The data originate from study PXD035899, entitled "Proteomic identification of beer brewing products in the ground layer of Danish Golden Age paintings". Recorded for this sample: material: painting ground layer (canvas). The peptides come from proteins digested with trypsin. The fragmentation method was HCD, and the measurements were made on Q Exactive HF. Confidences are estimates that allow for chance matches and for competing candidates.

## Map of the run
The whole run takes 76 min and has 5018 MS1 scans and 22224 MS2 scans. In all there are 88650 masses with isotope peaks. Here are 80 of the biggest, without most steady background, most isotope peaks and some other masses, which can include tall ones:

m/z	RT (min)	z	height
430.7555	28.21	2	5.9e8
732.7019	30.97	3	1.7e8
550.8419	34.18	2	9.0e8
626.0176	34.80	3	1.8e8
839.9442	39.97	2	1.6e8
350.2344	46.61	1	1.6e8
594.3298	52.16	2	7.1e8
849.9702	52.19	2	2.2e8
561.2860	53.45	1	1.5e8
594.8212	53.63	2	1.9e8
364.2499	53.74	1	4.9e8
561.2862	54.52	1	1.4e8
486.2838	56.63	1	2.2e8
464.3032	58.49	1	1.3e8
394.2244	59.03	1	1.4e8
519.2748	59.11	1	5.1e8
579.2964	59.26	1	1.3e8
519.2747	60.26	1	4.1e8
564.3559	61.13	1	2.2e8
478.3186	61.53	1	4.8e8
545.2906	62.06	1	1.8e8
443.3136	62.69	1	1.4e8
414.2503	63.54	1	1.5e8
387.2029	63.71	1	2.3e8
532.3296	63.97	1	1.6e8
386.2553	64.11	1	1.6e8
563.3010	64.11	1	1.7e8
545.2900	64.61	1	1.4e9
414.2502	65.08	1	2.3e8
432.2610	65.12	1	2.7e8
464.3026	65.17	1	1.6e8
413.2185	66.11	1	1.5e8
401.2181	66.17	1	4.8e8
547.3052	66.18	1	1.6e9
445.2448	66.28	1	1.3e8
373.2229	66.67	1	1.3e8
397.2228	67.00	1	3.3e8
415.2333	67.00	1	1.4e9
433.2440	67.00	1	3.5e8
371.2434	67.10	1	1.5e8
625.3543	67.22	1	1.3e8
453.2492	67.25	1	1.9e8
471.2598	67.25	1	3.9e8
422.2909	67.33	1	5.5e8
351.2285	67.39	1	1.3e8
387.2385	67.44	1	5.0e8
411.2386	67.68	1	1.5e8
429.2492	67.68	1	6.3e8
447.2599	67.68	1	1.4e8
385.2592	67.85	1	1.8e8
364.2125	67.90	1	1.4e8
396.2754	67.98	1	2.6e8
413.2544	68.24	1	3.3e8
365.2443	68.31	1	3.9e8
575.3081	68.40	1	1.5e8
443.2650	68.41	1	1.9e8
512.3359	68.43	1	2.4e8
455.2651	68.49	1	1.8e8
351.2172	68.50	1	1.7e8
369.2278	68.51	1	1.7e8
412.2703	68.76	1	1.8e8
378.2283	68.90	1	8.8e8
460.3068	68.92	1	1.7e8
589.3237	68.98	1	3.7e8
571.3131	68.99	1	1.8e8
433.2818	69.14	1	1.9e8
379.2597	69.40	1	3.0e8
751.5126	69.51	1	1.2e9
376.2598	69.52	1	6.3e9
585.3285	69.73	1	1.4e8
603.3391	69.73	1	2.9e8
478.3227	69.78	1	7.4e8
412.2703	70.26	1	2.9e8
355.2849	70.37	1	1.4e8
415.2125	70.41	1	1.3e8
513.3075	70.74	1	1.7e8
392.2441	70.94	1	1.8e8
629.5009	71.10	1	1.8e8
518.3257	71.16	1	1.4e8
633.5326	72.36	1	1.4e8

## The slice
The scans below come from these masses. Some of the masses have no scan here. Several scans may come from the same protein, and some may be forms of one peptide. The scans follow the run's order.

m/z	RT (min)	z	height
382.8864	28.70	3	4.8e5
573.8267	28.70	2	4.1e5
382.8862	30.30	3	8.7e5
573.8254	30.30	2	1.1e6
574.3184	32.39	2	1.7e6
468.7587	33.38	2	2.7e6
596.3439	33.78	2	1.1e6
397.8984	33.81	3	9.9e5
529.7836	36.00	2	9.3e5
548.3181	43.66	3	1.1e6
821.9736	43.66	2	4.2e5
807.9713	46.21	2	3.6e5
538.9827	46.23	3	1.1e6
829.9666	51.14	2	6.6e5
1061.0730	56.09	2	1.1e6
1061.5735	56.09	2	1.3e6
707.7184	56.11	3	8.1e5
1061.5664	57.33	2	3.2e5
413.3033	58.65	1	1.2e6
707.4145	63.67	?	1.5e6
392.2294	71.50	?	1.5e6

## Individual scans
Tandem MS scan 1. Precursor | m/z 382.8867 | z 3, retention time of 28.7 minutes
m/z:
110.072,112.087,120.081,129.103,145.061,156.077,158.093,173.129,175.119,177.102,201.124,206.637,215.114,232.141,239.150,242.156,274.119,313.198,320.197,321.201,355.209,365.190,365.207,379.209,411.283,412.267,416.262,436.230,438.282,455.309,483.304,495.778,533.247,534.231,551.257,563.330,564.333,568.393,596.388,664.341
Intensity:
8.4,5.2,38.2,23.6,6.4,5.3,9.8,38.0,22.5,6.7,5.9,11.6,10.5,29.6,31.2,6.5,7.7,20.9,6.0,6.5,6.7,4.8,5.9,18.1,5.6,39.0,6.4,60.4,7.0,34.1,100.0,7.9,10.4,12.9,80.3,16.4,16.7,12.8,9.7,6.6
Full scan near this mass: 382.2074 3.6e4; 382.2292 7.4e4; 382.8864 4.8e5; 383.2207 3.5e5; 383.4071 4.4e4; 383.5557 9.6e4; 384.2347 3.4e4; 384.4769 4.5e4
Proposed sequence: RLVNIDNFR, 99%
Source protein: NB-ARC domain-containing protein (CFC21_066718, A0A9R1KMU6, Triticum aestivum)
Identified fragments: 112.087 imm(R-NH3) | 120.081 imm(F) | 158.093 y(1)-NH3 | 175.119 y(1) | 242.156 b(4)²⁺ | 436.230 y(3) | 455.309 a(4) | 483.304 b(4) | 495.778 y(8)²⁺ | 533.247 y(4)-H2O | 534.231 y(4)-NH3 | 551.257 y(4) | 568.393 a(5) | 596.388 b(5) | 664.341 y(5)

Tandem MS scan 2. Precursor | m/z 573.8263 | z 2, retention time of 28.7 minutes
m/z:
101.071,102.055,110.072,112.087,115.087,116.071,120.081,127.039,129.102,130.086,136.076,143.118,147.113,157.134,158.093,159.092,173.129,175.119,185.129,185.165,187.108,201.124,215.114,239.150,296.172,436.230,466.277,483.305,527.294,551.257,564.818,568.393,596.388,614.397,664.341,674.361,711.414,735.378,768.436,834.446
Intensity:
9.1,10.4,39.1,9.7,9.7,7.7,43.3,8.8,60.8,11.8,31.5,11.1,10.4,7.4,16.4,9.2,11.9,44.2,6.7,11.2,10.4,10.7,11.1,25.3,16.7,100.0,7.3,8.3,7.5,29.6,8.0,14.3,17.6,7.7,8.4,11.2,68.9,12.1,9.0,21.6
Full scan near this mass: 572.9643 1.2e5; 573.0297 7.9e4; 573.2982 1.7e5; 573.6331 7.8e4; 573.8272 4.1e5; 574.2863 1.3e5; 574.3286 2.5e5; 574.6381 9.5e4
The same neutral mass as scan 1, in a different charge state and at about the same time. The peaks in common include that scan's b(4), b(5), y(1), y(3), y(4) and y(5).
Proposed sequence: RLVNIDNFR, 95%
Source protein: NB-ARC domain-containing protein (CFC21_066718, A0A9R1KMU6, Triticum aestivum)
Identified fragments: 112.087 imm(R-NH3) | 120.081 imm(F) | 158.093 y(1)-NH3 | 175.119 y(1) | 436.230 y(3) | 466.277 b(4)-NH3 | 483.305 b(4) | 551.257 y(4) | 564.818 parent-H2O²⁺ | 568.393 a(5) | 596.388 b(5) | 664.341 y(5) | 711.414 b(6)

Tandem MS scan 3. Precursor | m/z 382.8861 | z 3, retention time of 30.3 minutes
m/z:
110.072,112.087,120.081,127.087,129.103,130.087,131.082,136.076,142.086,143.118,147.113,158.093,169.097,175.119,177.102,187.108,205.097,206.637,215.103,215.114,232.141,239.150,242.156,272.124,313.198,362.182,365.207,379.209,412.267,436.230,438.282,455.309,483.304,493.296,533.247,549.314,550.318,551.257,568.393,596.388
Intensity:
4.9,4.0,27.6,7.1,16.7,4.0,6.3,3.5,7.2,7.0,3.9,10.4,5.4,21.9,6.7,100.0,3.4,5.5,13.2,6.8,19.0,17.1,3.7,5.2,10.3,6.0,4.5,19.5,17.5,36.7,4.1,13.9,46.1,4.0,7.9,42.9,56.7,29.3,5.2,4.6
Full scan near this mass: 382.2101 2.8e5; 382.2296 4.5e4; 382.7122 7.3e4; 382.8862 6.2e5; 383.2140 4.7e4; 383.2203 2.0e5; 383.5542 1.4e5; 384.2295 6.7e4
The same neutral mass as scan 2, in a different charge state, but 2 min later. Recurring here: scan 2's b(4), b(5), y(1), y(3) and y(4).
Proposed sequence: RLVNIDNFR, 95%
Source protein: NB-ARC domain-containing protein (CFC21_066718, A0A9R1KMU6, Triticum aestivum)
Identified fragments: 112.087 imm(R-NH3) | 120.081 imm(F) | 127.087 b(2)-NH3²⁺ | 158.093 y(1)-NH3 | 175.119 y(1) | 242.156 b(4)²⁺ | 436.230 y(3) | 455.309 a(4) | 483.304 b(4) | 533.247 y(4)-H2O | 551.257 y(4) | 568.393 a(5) | 596.388 b(5)

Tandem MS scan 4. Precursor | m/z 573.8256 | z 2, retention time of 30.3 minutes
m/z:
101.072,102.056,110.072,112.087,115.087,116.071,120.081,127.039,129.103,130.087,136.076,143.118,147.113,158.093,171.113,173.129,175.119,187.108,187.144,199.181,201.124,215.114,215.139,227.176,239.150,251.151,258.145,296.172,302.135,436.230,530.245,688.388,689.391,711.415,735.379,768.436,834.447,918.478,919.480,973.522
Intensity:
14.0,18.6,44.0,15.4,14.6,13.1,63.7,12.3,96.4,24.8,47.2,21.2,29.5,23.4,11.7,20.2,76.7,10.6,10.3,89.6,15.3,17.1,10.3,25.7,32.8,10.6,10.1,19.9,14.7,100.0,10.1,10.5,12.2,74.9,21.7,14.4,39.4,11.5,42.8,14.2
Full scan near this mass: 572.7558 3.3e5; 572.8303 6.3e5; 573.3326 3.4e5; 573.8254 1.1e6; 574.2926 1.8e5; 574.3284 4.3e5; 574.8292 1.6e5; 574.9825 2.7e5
The same precursor as scan 2, but 2 min later. The peaks in common include that scan's b(6), y(1) and y(3).
Proposed sequence: RLVNIDNFR, 80%
Source protein: NB-ARC domain-containing protein (CFC21_066718, A0A9R1KMU6, Triticum aestivum), if the peptide is right
Identified fragments: 112.087 imm(R-NH3) | 120.081 imm(F) | 158.093 y(1)-NH3 | 175.119 y(1) | 436.230 y(3) | 711.415 b(6) | 973.522 y(8)-NH3

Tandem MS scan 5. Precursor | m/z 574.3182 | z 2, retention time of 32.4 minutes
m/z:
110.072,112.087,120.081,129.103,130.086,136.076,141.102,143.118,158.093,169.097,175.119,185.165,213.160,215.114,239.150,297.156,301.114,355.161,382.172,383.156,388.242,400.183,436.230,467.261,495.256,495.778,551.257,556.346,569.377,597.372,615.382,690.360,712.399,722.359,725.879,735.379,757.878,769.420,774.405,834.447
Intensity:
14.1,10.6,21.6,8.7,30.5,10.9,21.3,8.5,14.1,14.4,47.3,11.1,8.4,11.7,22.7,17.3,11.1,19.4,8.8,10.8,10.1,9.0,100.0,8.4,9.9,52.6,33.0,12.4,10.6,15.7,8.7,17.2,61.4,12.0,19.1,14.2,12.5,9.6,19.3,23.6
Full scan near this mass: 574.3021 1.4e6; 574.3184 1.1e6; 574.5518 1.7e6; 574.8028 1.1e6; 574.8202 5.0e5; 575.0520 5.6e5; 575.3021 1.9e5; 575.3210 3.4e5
Proposed sequence: RLVN(+0.98)IDNFR, 30%
Source protein: NB-ARC domain-containing protein (CFC21_066718, A0A9R1KMU6, Triticum aestivum), if the peptide is right
Identified fragments: 112.087 imm(R-NH3) | 120.081 imm(F) | 158.093 y(1)-NH3 | 175.119 y(1) | 436.230 y(3) | 467.261 b(4)-NH3 | 551.257 y(4) | 569.377 a(5) | 597.372 b(5) | 712.399 b(6)

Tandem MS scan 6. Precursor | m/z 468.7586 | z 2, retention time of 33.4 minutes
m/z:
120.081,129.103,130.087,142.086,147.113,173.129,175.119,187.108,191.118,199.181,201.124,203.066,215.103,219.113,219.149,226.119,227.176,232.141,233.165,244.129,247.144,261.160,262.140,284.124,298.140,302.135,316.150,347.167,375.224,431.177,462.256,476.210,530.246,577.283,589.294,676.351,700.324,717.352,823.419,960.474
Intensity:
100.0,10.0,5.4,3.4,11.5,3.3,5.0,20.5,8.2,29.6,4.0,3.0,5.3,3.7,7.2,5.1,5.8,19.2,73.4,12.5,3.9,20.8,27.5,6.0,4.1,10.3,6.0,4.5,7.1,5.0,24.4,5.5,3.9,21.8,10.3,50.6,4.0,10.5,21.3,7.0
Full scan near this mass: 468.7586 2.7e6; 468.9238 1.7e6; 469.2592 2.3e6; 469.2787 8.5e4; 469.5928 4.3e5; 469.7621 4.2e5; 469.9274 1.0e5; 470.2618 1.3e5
Proposed sequence: LFVDSLDK, 99%
Source protein: Subtilisin-chymotrypsin inhibitor WSCI (P82977, Triticum aestivum)
Identified fragments: 120.081 imm(F) | 129.103 y(1)-H2O | 130.087 y(1)-NH3 | 147.113 y(1) | 173.129 internal SL-CO | 187.108 internal VD-CO | 201.124 internal SL | 203.066 internal DS | 215.103 internal VD | 219.149 internal FV-CO | 233.165 a(2) | 244.129 y(2)-H2O | 247.144 internal FV | 261.160 b(2) | 262.140 y(2) | 284.124 internal VDS-H2O | 298.140 internal DSL-H2O | 302.135 internal VDS | 316.150 internal DSL | 375.224 y(3) | 431.177 internal DSLD | 462.256 y(4) | 577.283 y(5) | 676.351 y(6) | 823.419 y(7)

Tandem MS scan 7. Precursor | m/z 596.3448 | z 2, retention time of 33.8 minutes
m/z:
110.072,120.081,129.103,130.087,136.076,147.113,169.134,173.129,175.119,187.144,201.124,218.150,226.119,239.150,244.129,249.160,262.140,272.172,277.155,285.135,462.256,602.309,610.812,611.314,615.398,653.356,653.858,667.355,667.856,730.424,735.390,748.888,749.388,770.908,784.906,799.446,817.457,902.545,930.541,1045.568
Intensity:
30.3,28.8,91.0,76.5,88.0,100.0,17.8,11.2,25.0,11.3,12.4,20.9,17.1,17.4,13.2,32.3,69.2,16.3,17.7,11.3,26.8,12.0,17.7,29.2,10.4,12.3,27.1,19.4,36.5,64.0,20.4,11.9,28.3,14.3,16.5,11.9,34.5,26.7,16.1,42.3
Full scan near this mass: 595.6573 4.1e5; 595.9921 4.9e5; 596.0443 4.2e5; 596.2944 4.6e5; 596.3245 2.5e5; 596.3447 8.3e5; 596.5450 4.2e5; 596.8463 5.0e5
Relative to scan 6, this peptide measures about 255.17 Da heavier. Recurring here: scan 6's y(1), y(2) and y(4).
Proposed sequence: VRLFVDSLDK, 99%
Source protein: Subtilisin-chymotrypsin inhibitor WSCI (P82977, Triticum aestivum)
Identified fragments: 120.081 imm(F) | 129.103 y(1)-H2O | 130.087 y(1)-NH3 | 147.113 y(1) | 173.129 internal SL-CO | 201.124 internal SL | 239.150 b(2)-NH3 | 244.129 y(2)-H2O | 262.140 y(2) | 462.256 y(4) | 615.398 b(5) | 730.424 b(6) | 799.446 b(7)-H2O | 817.457 b(7) | 902.545 a(8) | 930.541 b(8) | 1045.568 b(9)

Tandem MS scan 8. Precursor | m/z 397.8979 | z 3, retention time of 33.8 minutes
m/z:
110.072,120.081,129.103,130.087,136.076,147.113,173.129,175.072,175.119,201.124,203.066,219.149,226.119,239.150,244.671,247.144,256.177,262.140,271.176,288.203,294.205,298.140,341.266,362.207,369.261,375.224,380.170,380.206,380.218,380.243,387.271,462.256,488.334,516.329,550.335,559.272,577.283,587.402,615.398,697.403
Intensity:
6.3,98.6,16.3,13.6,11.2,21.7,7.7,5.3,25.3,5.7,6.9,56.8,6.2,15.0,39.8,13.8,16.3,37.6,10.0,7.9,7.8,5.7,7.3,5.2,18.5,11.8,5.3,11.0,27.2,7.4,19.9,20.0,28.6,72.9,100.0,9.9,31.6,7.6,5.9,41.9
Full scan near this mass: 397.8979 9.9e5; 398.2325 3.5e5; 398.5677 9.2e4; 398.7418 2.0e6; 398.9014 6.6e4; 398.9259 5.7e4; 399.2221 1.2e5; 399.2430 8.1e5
The same neutral mass as scan 7, at another charge and at about the same time. The peaks in common include scan 7's b(5), y(1), y(2) and y(4).
Proposed sequence: VRLFVDSLDK, 99%
Source protein: Subtilisin-chymotrypsin inhibitor WSCI (P82977, Triticum aestivum)
Identified fragments: 120.081 b(2)-NH3²⁺ | 129.103 y(1)-H2O | 130.087 y(1)-NH3 | 147.113 y(1) | 173.129 internal SL-CO | 175.072 internal DS-CO | 201.124 internal SL | 203.066 internal DS | 219.149 internal FV-CO | 239.150 b(2)-NH3 | 247.144 internal FV | 256.177 b(2) | 262.140 y(2) | 341.266 a(3) | 369.261 b(3) | 375.224 y(3) | 462.256 y(4) | 488.334 a(4) | 516.329 b(4) | 559.272 y(5)-H2O | 577.283 y(5) | 587.402 a(5) | 615.398 b(5)

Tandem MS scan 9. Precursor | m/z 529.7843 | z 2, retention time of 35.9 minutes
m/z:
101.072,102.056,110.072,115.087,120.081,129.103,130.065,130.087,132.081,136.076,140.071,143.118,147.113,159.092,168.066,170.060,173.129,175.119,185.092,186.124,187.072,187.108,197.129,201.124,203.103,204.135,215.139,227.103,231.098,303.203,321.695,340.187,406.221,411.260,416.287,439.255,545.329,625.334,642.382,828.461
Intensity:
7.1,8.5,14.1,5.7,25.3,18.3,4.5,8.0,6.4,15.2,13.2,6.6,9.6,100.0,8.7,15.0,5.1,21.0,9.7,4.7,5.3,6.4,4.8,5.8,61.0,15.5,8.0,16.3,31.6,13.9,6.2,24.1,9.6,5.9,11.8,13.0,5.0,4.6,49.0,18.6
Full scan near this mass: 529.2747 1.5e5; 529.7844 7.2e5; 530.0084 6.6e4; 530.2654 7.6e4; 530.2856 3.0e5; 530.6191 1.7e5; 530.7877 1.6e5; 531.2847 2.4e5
Proposed sequence: TEWPELVGK, 99%
Source protein: Subtilisin-chymotrypsin inhibitor WSCI (P82977, Triticum aestivum)
Identified fragments: 102.056 imm(E) | 129.103 y(1)-H2O | 130.087 y(1)-NH3 | 147.113 y(1) | 159.092 imm(W) | 186.124 y(2)-H2O | 187.108 y(2)-NH3 | 203.103 a(2) | 204.135 y(2) | 227.103 internal PE | 231.098 b(2) | 303.203 y(3) | 321.695 y(6)²⁺ | 340.187 internal PEL | 406.221 y(7)-NH3²⁺ | 416.287 y(4) | 439.255 internal PELV | 545.329 y(5) | 642.382 y(6) | 828.461 y(7)

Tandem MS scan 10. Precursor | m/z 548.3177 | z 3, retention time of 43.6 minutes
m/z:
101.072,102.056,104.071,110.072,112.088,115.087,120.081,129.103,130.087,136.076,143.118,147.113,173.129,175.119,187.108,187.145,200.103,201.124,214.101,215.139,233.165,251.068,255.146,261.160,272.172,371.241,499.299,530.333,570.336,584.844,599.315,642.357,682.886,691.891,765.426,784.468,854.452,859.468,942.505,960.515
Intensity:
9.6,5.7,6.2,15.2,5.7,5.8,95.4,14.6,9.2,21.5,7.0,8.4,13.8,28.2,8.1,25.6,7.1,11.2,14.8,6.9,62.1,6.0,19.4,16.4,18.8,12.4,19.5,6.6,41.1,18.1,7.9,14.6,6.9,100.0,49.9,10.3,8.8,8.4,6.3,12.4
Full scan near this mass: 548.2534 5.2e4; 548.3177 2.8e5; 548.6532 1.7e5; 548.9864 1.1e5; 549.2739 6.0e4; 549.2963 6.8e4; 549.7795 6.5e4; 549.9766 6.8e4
Proposed sequence: LFVDRLDTIAQVPR, 99%
Source protein: a variant or close relative of Subtilisin-chymotrypsin inhibitor WSCI (P82977, Triticum aestivum)
Identified fragments: 101.072 imm(Q) | 112.088 imm(R-NH3) | 120.081 imm(F) | 175.119 y(1) | 187.145 internal TI-CO | 200.103 internal AQ | 215.139 internal TI | 233.165 a(2) | 255.146 y(2)-NH3 | 261.160 b(2) | 272.172 y(2) | 371.241 y(3) | 499.299 y(4) | 570.336 y(5) | 584.844 y(10)²⁺ | 642.357 y(11)²⁺ | 682.886 y(12)-H2O²⁺ | 691.891 y(12)²⁺ | 765.426 y(13)²⁺ | 784.468 y(7) | 859.468 b(7) | 942.505 b(8)-H2O | 960.515 b(8)

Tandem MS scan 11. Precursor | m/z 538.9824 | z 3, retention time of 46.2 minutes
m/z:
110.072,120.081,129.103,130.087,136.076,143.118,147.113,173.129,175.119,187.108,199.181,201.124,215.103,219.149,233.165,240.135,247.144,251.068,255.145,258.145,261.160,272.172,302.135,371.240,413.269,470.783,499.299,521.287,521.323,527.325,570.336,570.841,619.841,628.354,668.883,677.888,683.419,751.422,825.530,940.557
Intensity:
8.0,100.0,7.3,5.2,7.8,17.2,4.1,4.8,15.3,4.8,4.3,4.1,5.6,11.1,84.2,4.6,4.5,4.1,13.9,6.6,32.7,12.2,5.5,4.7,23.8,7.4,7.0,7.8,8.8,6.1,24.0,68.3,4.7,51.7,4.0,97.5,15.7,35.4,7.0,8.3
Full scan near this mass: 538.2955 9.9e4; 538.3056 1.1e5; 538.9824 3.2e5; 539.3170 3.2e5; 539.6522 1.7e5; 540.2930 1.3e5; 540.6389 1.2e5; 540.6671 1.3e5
Against scan 6, this peptide measures about 678.42 Da heavier. Recurring here: scan 6's b(2). Shifted by that mass: scan 6's y(1) to 825.530 (y(7) here), y(2) to 940.557 (y(8) here).
Proposed sequence: LFVDSLDK(+14.02)IAQVPR, 90%
Source protein: Subtilisin-chymotrypsin inhibitor WSCI (P82977, Triticum aestivum)
Identified fragments: 120.081 imm(F) | 173.129 internal SL-CO | 175.119 y(1) | 187.108 internal VD-CO | 201.124 internal SL | 215.103 internal VD | 219.149 internal FV-CO | 233.165 a(2) | 247.144 internal FV | 255.145 y(2)-NH3 | 258.145 internal DK(+14.02) | 261.160 b(2) | 272.172 y(2) | 302.135 internal VDS | 371.240 y(3) | 413.269 y(7)²⁺ | 470.783 y(8)²⁺ | 499.299 y(4) | 527.325 y(9)²⁺ | 570.336 y(5) | 570.841 y(10)²⁺ | 619.841 y(11)-NH3²⁺ | 628.354 y(11)²⁺ | 668.883 y(12)-H2O²⁺ | 677.888 y(12)²⁺ | 683.419 y(6) | 751.422 y(13)²⁺ | 825.530 y(7) | 940.557 y(8)

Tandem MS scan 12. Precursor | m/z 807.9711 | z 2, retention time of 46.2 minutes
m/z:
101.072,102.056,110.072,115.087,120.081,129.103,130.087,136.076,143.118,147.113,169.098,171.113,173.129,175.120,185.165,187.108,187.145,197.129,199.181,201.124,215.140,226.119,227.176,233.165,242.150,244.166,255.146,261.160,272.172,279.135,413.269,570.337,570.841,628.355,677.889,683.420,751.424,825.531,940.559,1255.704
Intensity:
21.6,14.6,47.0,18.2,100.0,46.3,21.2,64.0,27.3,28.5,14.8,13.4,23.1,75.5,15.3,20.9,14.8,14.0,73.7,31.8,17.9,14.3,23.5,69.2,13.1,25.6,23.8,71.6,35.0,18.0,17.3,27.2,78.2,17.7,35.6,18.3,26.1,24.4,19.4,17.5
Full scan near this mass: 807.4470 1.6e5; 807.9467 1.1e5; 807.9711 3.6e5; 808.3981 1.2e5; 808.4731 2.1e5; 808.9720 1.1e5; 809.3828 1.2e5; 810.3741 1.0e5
Same neutral mass as scan 11, at another charge and at about the same time. The peaks in common include scan 11's y(6), y(7), y(7)²⁺, y(8), y(10)²⁺, y(11)²⁺, y(12)²⁺ and y(13)²⁺.
Proposed sequence: LFVDSLDK(+14.02)IAQVPR, 90%
Source protein: Subtilisin-chymotrypsin inhibitor WSCI (P82977, Triticum aestivum)
Identified fragments: 101.072 imm(Q) | 120.081 imm(F) | 173.129 internal SL-CO | 175.120 y(1) | 197.129 internal VP | 201.124 internal SL | 233.165 a(2) | 255.146 y(2)-NH3 | 261.160 b(2) | 272.172 y(2) | 413.269 y(7)²⁺ | 570.337 y(5) | 570.841 y(10)²⁺ | 628.355 y(11)²⁺ | 677.889 y(12)²⁺ | 683.420 y(6) | 751.424 y(13)²⁺ | 825.531 y(7) | 940.559 y(8) | 1255.704 y(11)

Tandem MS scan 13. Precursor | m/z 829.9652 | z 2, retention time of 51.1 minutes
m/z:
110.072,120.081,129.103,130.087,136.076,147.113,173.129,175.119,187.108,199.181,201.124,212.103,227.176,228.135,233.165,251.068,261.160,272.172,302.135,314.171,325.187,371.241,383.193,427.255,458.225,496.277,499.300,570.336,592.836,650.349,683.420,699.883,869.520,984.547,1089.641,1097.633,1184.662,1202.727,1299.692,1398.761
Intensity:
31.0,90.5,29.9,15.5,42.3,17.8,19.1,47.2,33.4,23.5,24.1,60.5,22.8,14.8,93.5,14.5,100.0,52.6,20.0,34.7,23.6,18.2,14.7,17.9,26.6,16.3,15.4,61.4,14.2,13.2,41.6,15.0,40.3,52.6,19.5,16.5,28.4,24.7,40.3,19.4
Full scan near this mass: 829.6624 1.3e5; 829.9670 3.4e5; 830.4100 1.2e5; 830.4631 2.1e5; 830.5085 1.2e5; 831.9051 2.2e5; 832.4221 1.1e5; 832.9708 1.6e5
Against scan 12, the neutral mass is about 43.99 Da heavier. Recurring here: scan 12's b(2), y(1), y(2), y(5) and y(6). Moved by the same mass, divided by the ion's charge: scan 12's y(7) to 869.520, y(8) to 984.547, y(10)²⁺ to 592.836, y(11) to 1299.692, y(11)²⁺ to 650.349.
Proposed sequence: LFVDSLDK(+58.01)IAQVPR, 75%
Source protein: Subtilisin-chymotrypsin inhibitor WSCI (P82977, Triticum aestivum), if the peptide is right
Identified fragments: 120.081 imm(F) | 173.129 internal SL-CO | 175.119 y(1) | 201.124 internal SL | 228.135 internal QV | 233.165 a(2) | 261.160 b(2) | 272.172 y(2) | 302.135 internal DK(+58.01) | 325.187 internal QVP | 371.241 y(3) | 499.300 y(4) | 570.336 y(5) | 592.836 y(10)²⁺ | 650.349 y(11)²⁺ | 683.420 y(6) | 699.883 y(12)²⁺ | 869.520 y(7) | 984.547 y(8) | 1097.633 y(9) | 1184.662 y(10) | 1299.692 y(11) | 1398.761 y(12)

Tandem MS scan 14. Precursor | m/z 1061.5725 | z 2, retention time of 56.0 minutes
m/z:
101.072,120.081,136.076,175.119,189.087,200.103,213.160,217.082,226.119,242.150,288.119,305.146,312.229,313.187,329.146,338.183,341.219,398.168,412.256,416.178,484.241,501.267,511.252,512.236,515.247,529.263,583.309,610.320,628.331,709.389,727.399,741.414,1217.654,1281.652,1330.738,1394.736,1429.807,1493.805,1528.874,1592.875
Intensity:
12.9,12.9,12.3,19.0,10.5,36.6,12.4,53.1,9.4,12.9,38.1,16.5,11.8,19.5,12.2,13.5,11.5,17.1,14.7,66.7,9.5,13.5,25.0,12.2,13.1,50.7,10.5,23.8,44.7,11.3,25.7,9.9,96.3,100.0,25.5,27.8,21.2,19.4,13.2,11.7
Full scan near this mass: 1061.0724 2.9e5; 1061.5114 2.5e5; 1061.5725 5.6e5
Proposed sequence: SEAQIVVLPVGTIVTM(+15.99)EYR with an M+1 precursor, 95%
Source protein: Subtilisin-chymotrypsin inhibitor WSCI (P82977, Triticum aestivum)
Identified fragments: 101.072 imm(Q) | 136.076 imm(Y) | 175.119 y(1) | 189.087 a(2) | 200.103 internal AQ | 213.160 internal IV | 217.082 b(2) | 242.150 internal QI | 288.119 b(3) | 312.229 internal IVV | 313.187 internal AQI | 329.146 internal EAQ | 338.183 y(2) | 341.219 internal QIV | 398.168 b(4)-H2O | 412.256 internal AQIV | 416.178 b(4) | 501.267 a(5) | 511.252 b(5)-H2O | 512.236 b(5)-NH3 | 529.263 b(5) | 610.320 b(6)-H2O | 628.331 b(6) | 709.389 b(7)-H2O | 727.399 b(7) | 1217.654 y(11)-CH4SO | 1281.652 y(11) | 1330.738 y(12)-CH4SO | 1394.736 y(12) | 1429.807 y(13)-CH4SO | 1493.805 y(13) | 1528.874 y(14)-CH4SO | 1592.875 y(14)

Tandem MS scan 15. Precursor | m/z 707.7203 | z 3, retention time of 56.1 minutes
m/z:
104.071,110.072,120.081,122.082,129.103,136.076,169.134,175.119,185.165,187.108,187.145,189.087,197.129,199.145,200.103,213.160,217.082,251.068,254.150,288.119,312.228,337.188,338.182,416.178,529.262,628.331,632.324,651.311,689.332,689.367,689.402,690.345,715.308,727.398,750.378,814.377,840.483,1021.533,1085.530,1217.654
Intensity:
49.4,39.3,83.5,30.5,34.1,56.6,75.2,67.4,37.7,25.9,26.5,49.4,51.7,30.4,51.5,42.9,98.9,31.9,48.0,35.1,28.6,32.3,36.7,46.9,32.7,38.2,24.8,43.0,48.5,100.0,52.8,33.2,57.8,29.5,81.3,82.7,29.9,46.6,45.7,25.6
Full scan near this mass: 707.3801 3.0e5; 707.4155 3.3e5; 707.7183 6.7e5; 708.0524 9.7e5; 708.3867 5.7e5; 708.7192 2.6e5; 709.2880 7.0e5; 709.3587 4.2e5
Proposed sequence: SEAQIVVLPVGTIVTM(+15.99)EYR, 99%
Source protein: Subtilisin-chymotrypsin inhibitor WSCI (P82977, Triticum aestivum)
Identified fragments: 136.076 imm(Y) | 169.134 internal PV-CO | 175.119 y(1) | 185.165 internal IV-CO | 189.087 a(2) | 197.129 internal PV | 199.145 internal VV | 200.103 internal AQ | 213.160 internal IV | 217.082 b(2) | 254.150 internal PVG | 288.119 b(3) | 312.228 internal IVV | 338.182 y(2) | 416.178 b(4) | 529.262 b(5) | 628.331 b(6) | 632.324 y(11)-H2O²⁺ | 651.311 y(5)-CH4SO | 715.308 y(5) | 727.398 b(7) | 750.378 y(6)-CH4SO | 814.377 y(6) | 840.483 b(8) | 1021.533 y(9)-CH4SO | 1085.530 y(9) | 1217.654 y(11)-CH4SO

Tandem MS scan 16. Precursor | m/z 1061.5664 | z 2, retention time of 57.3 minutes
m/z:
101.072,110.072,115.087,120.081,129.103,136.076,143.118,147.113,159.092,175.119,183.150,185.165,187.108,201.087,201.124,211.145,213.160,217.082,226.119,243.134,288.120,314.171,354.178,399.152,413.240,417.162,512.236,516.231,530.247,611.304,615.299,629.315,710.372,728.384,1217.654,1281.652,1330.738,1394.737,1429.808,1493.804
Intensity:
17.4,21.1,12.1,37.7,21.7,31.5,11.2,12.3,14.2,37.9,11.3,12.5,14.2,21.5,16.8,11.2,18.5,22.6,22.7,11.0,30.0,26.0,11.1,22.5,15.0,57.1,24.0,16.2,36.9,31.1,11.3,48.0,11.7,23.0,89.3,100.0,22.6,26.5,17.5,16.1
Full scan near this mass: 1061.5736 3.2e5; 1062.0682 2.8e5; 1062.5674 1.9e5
Against scan 15, the neutral mass is about 0.98 Da heavier. The peaks in common include that scan's b(2), b(3) and y(1). Moved by the same mass: that scan's b(4) to 417.162, b(5) to 530.247, b(6) to 629.315, b(7) to 728.384.
Proposed sequence: SEAQ(+0.98)IVVLPVGTIVTM(+15.99)EYR, 85%
Source protein: Subtilisin-chymotrypsin inhibitor WSCI (P82977, Triticum aestivum)
Identified fragments: 136.076 imm(Y) | 175.119 y(1) | 183.150 internal LP-CO | 185.165 internal IV-CO | 201.087 internal EA | 201.124 internal VT | 211.145 internal LP | 213.160 internal IV | 217.082 b(2) | 243.134 internal Q(+0.98)I | 288.120 b(3) | 314.171 internal AQ(+0.98)I | 399.152 b(4)-H2O | 413.240 internal AQ(+0.98)IV | 417.162 b(4) | 512.236 b(5)-H2O | 530.247 b(5) | 611.304 b(6)-H2O | 629.315 b(6) | 710.372 b(7)-H2O | 728.384 b(7) | 1217.654 y(11)-CH4SO | 1281.652 y(11) | 1330.738 y(12)-CH4SO | 1394.737 y(12) | 1429.808 y(13)-CH4SO | 1493.804 y(13)

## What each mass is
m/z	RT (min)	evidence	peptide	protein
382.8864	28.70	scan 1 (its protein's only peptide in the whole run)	RLVNIDNFR	NB-ARC domain-containing protein (A0A9R1KMU6) (rests on one peptide)
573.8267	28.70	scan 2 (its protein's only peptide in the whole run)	RLVNIDNFR	NB-ARC domain-containing protein (A0A9R1KMU6) (rests on one peptide)
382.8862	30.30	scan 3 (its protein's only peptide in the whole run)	RLVNIDNFR	NB-ARC domain-containing protein (A0A9R1KMU6) (rests on one peptide)
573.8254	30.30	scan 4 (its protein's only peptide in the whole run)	RLVNIDNFR (uncertain)	NB-ARC domain-containing protein (A0A9R1KMU6), if the peptide is right (rests on one peptide)
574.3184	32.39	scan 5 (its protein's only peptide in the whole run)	RLVN(+0.98)IDNFR (only a guess)	NB-ARC domain-containing protein (A0A9R1KMU6), if the peptide is right (rests on one peptide)
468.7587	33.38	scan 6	LFVDSLDK	Subtilisin-chymotrypsin inhibitor WSCI (P82977)
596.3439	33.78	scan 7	VRLFVDSLDK	Subtilisin-chymotrypsin inhibitor WSCI (P82977)
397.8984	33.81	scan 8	VRLFVDSLDK	Subtilisin-chymotrypsin inhibitor WSCI (P82977)
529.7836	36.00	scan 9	TEWPELVGK	Subtilisin-chymotrypsin inhibitor WSCI (P82977)
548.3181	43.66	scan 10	LFVDRLDTIAQVPR	a variant or close relative of Subtilisin-chymotrypsin inhibitor WSCI (P82977)
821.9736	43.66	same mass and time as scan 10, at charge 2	LFVDRLDTIAQVPR	a variant or close relative of Subtilisin-chymotrypsin inhibitor WSCI (P82977)
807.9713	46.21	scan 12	LFVDSLDK(+14.02)IAQVPR	Subtilisin-chymotrypsin inhibitor WSCI (P82977)
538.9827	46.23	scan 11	LFVDSLDK(+14.02)IAQVPR	Subtilisin-chymotrypsin inhibitor WSCI (P82977)
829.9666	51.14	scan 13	LFVDSLDK(+58.01)IAQVPR (uncertain)	Subtilisin-chymotrypsin inhibitor WSCI (P82977), if the peptide is right
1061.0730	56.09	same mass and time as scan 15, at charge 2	SEAQIVVLPVGTIVTM(+15.99)EYR	Subtilisin-chymotrypsin inhibitor WSCI (P82977)
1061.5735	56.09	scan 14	SEAQIVVLPVGTIVTM(+15.99)EYR with an M+1 precursor	Subtilisin-chymotrypsin inhibitor WSCI (P82977)
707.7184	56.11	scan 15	SEAQIVVLPVGTIVTM(+15.99)EYR	Subtilisin-chymotrypsin inhibitor WSCI (P82977)
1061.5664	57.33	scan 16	SEAQ(+0.98)IVVLPVGTIVTM(+15.99)EYR	Subtilisin-chymotrypsin inhibitor WSCI (P82977)
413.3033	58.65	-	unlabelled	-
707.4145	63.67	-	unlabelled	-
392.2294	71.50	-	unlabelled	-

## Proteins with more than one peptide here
- Scans 6, 7, 8, 9, 10, 11, 12, 14, 15 and 16: 6 peptides of Subtilisin-chymotrypsin inhibitor WSCI (P82977, Triticum aestivum) or of its close relatives. Scan 13 may belong here too.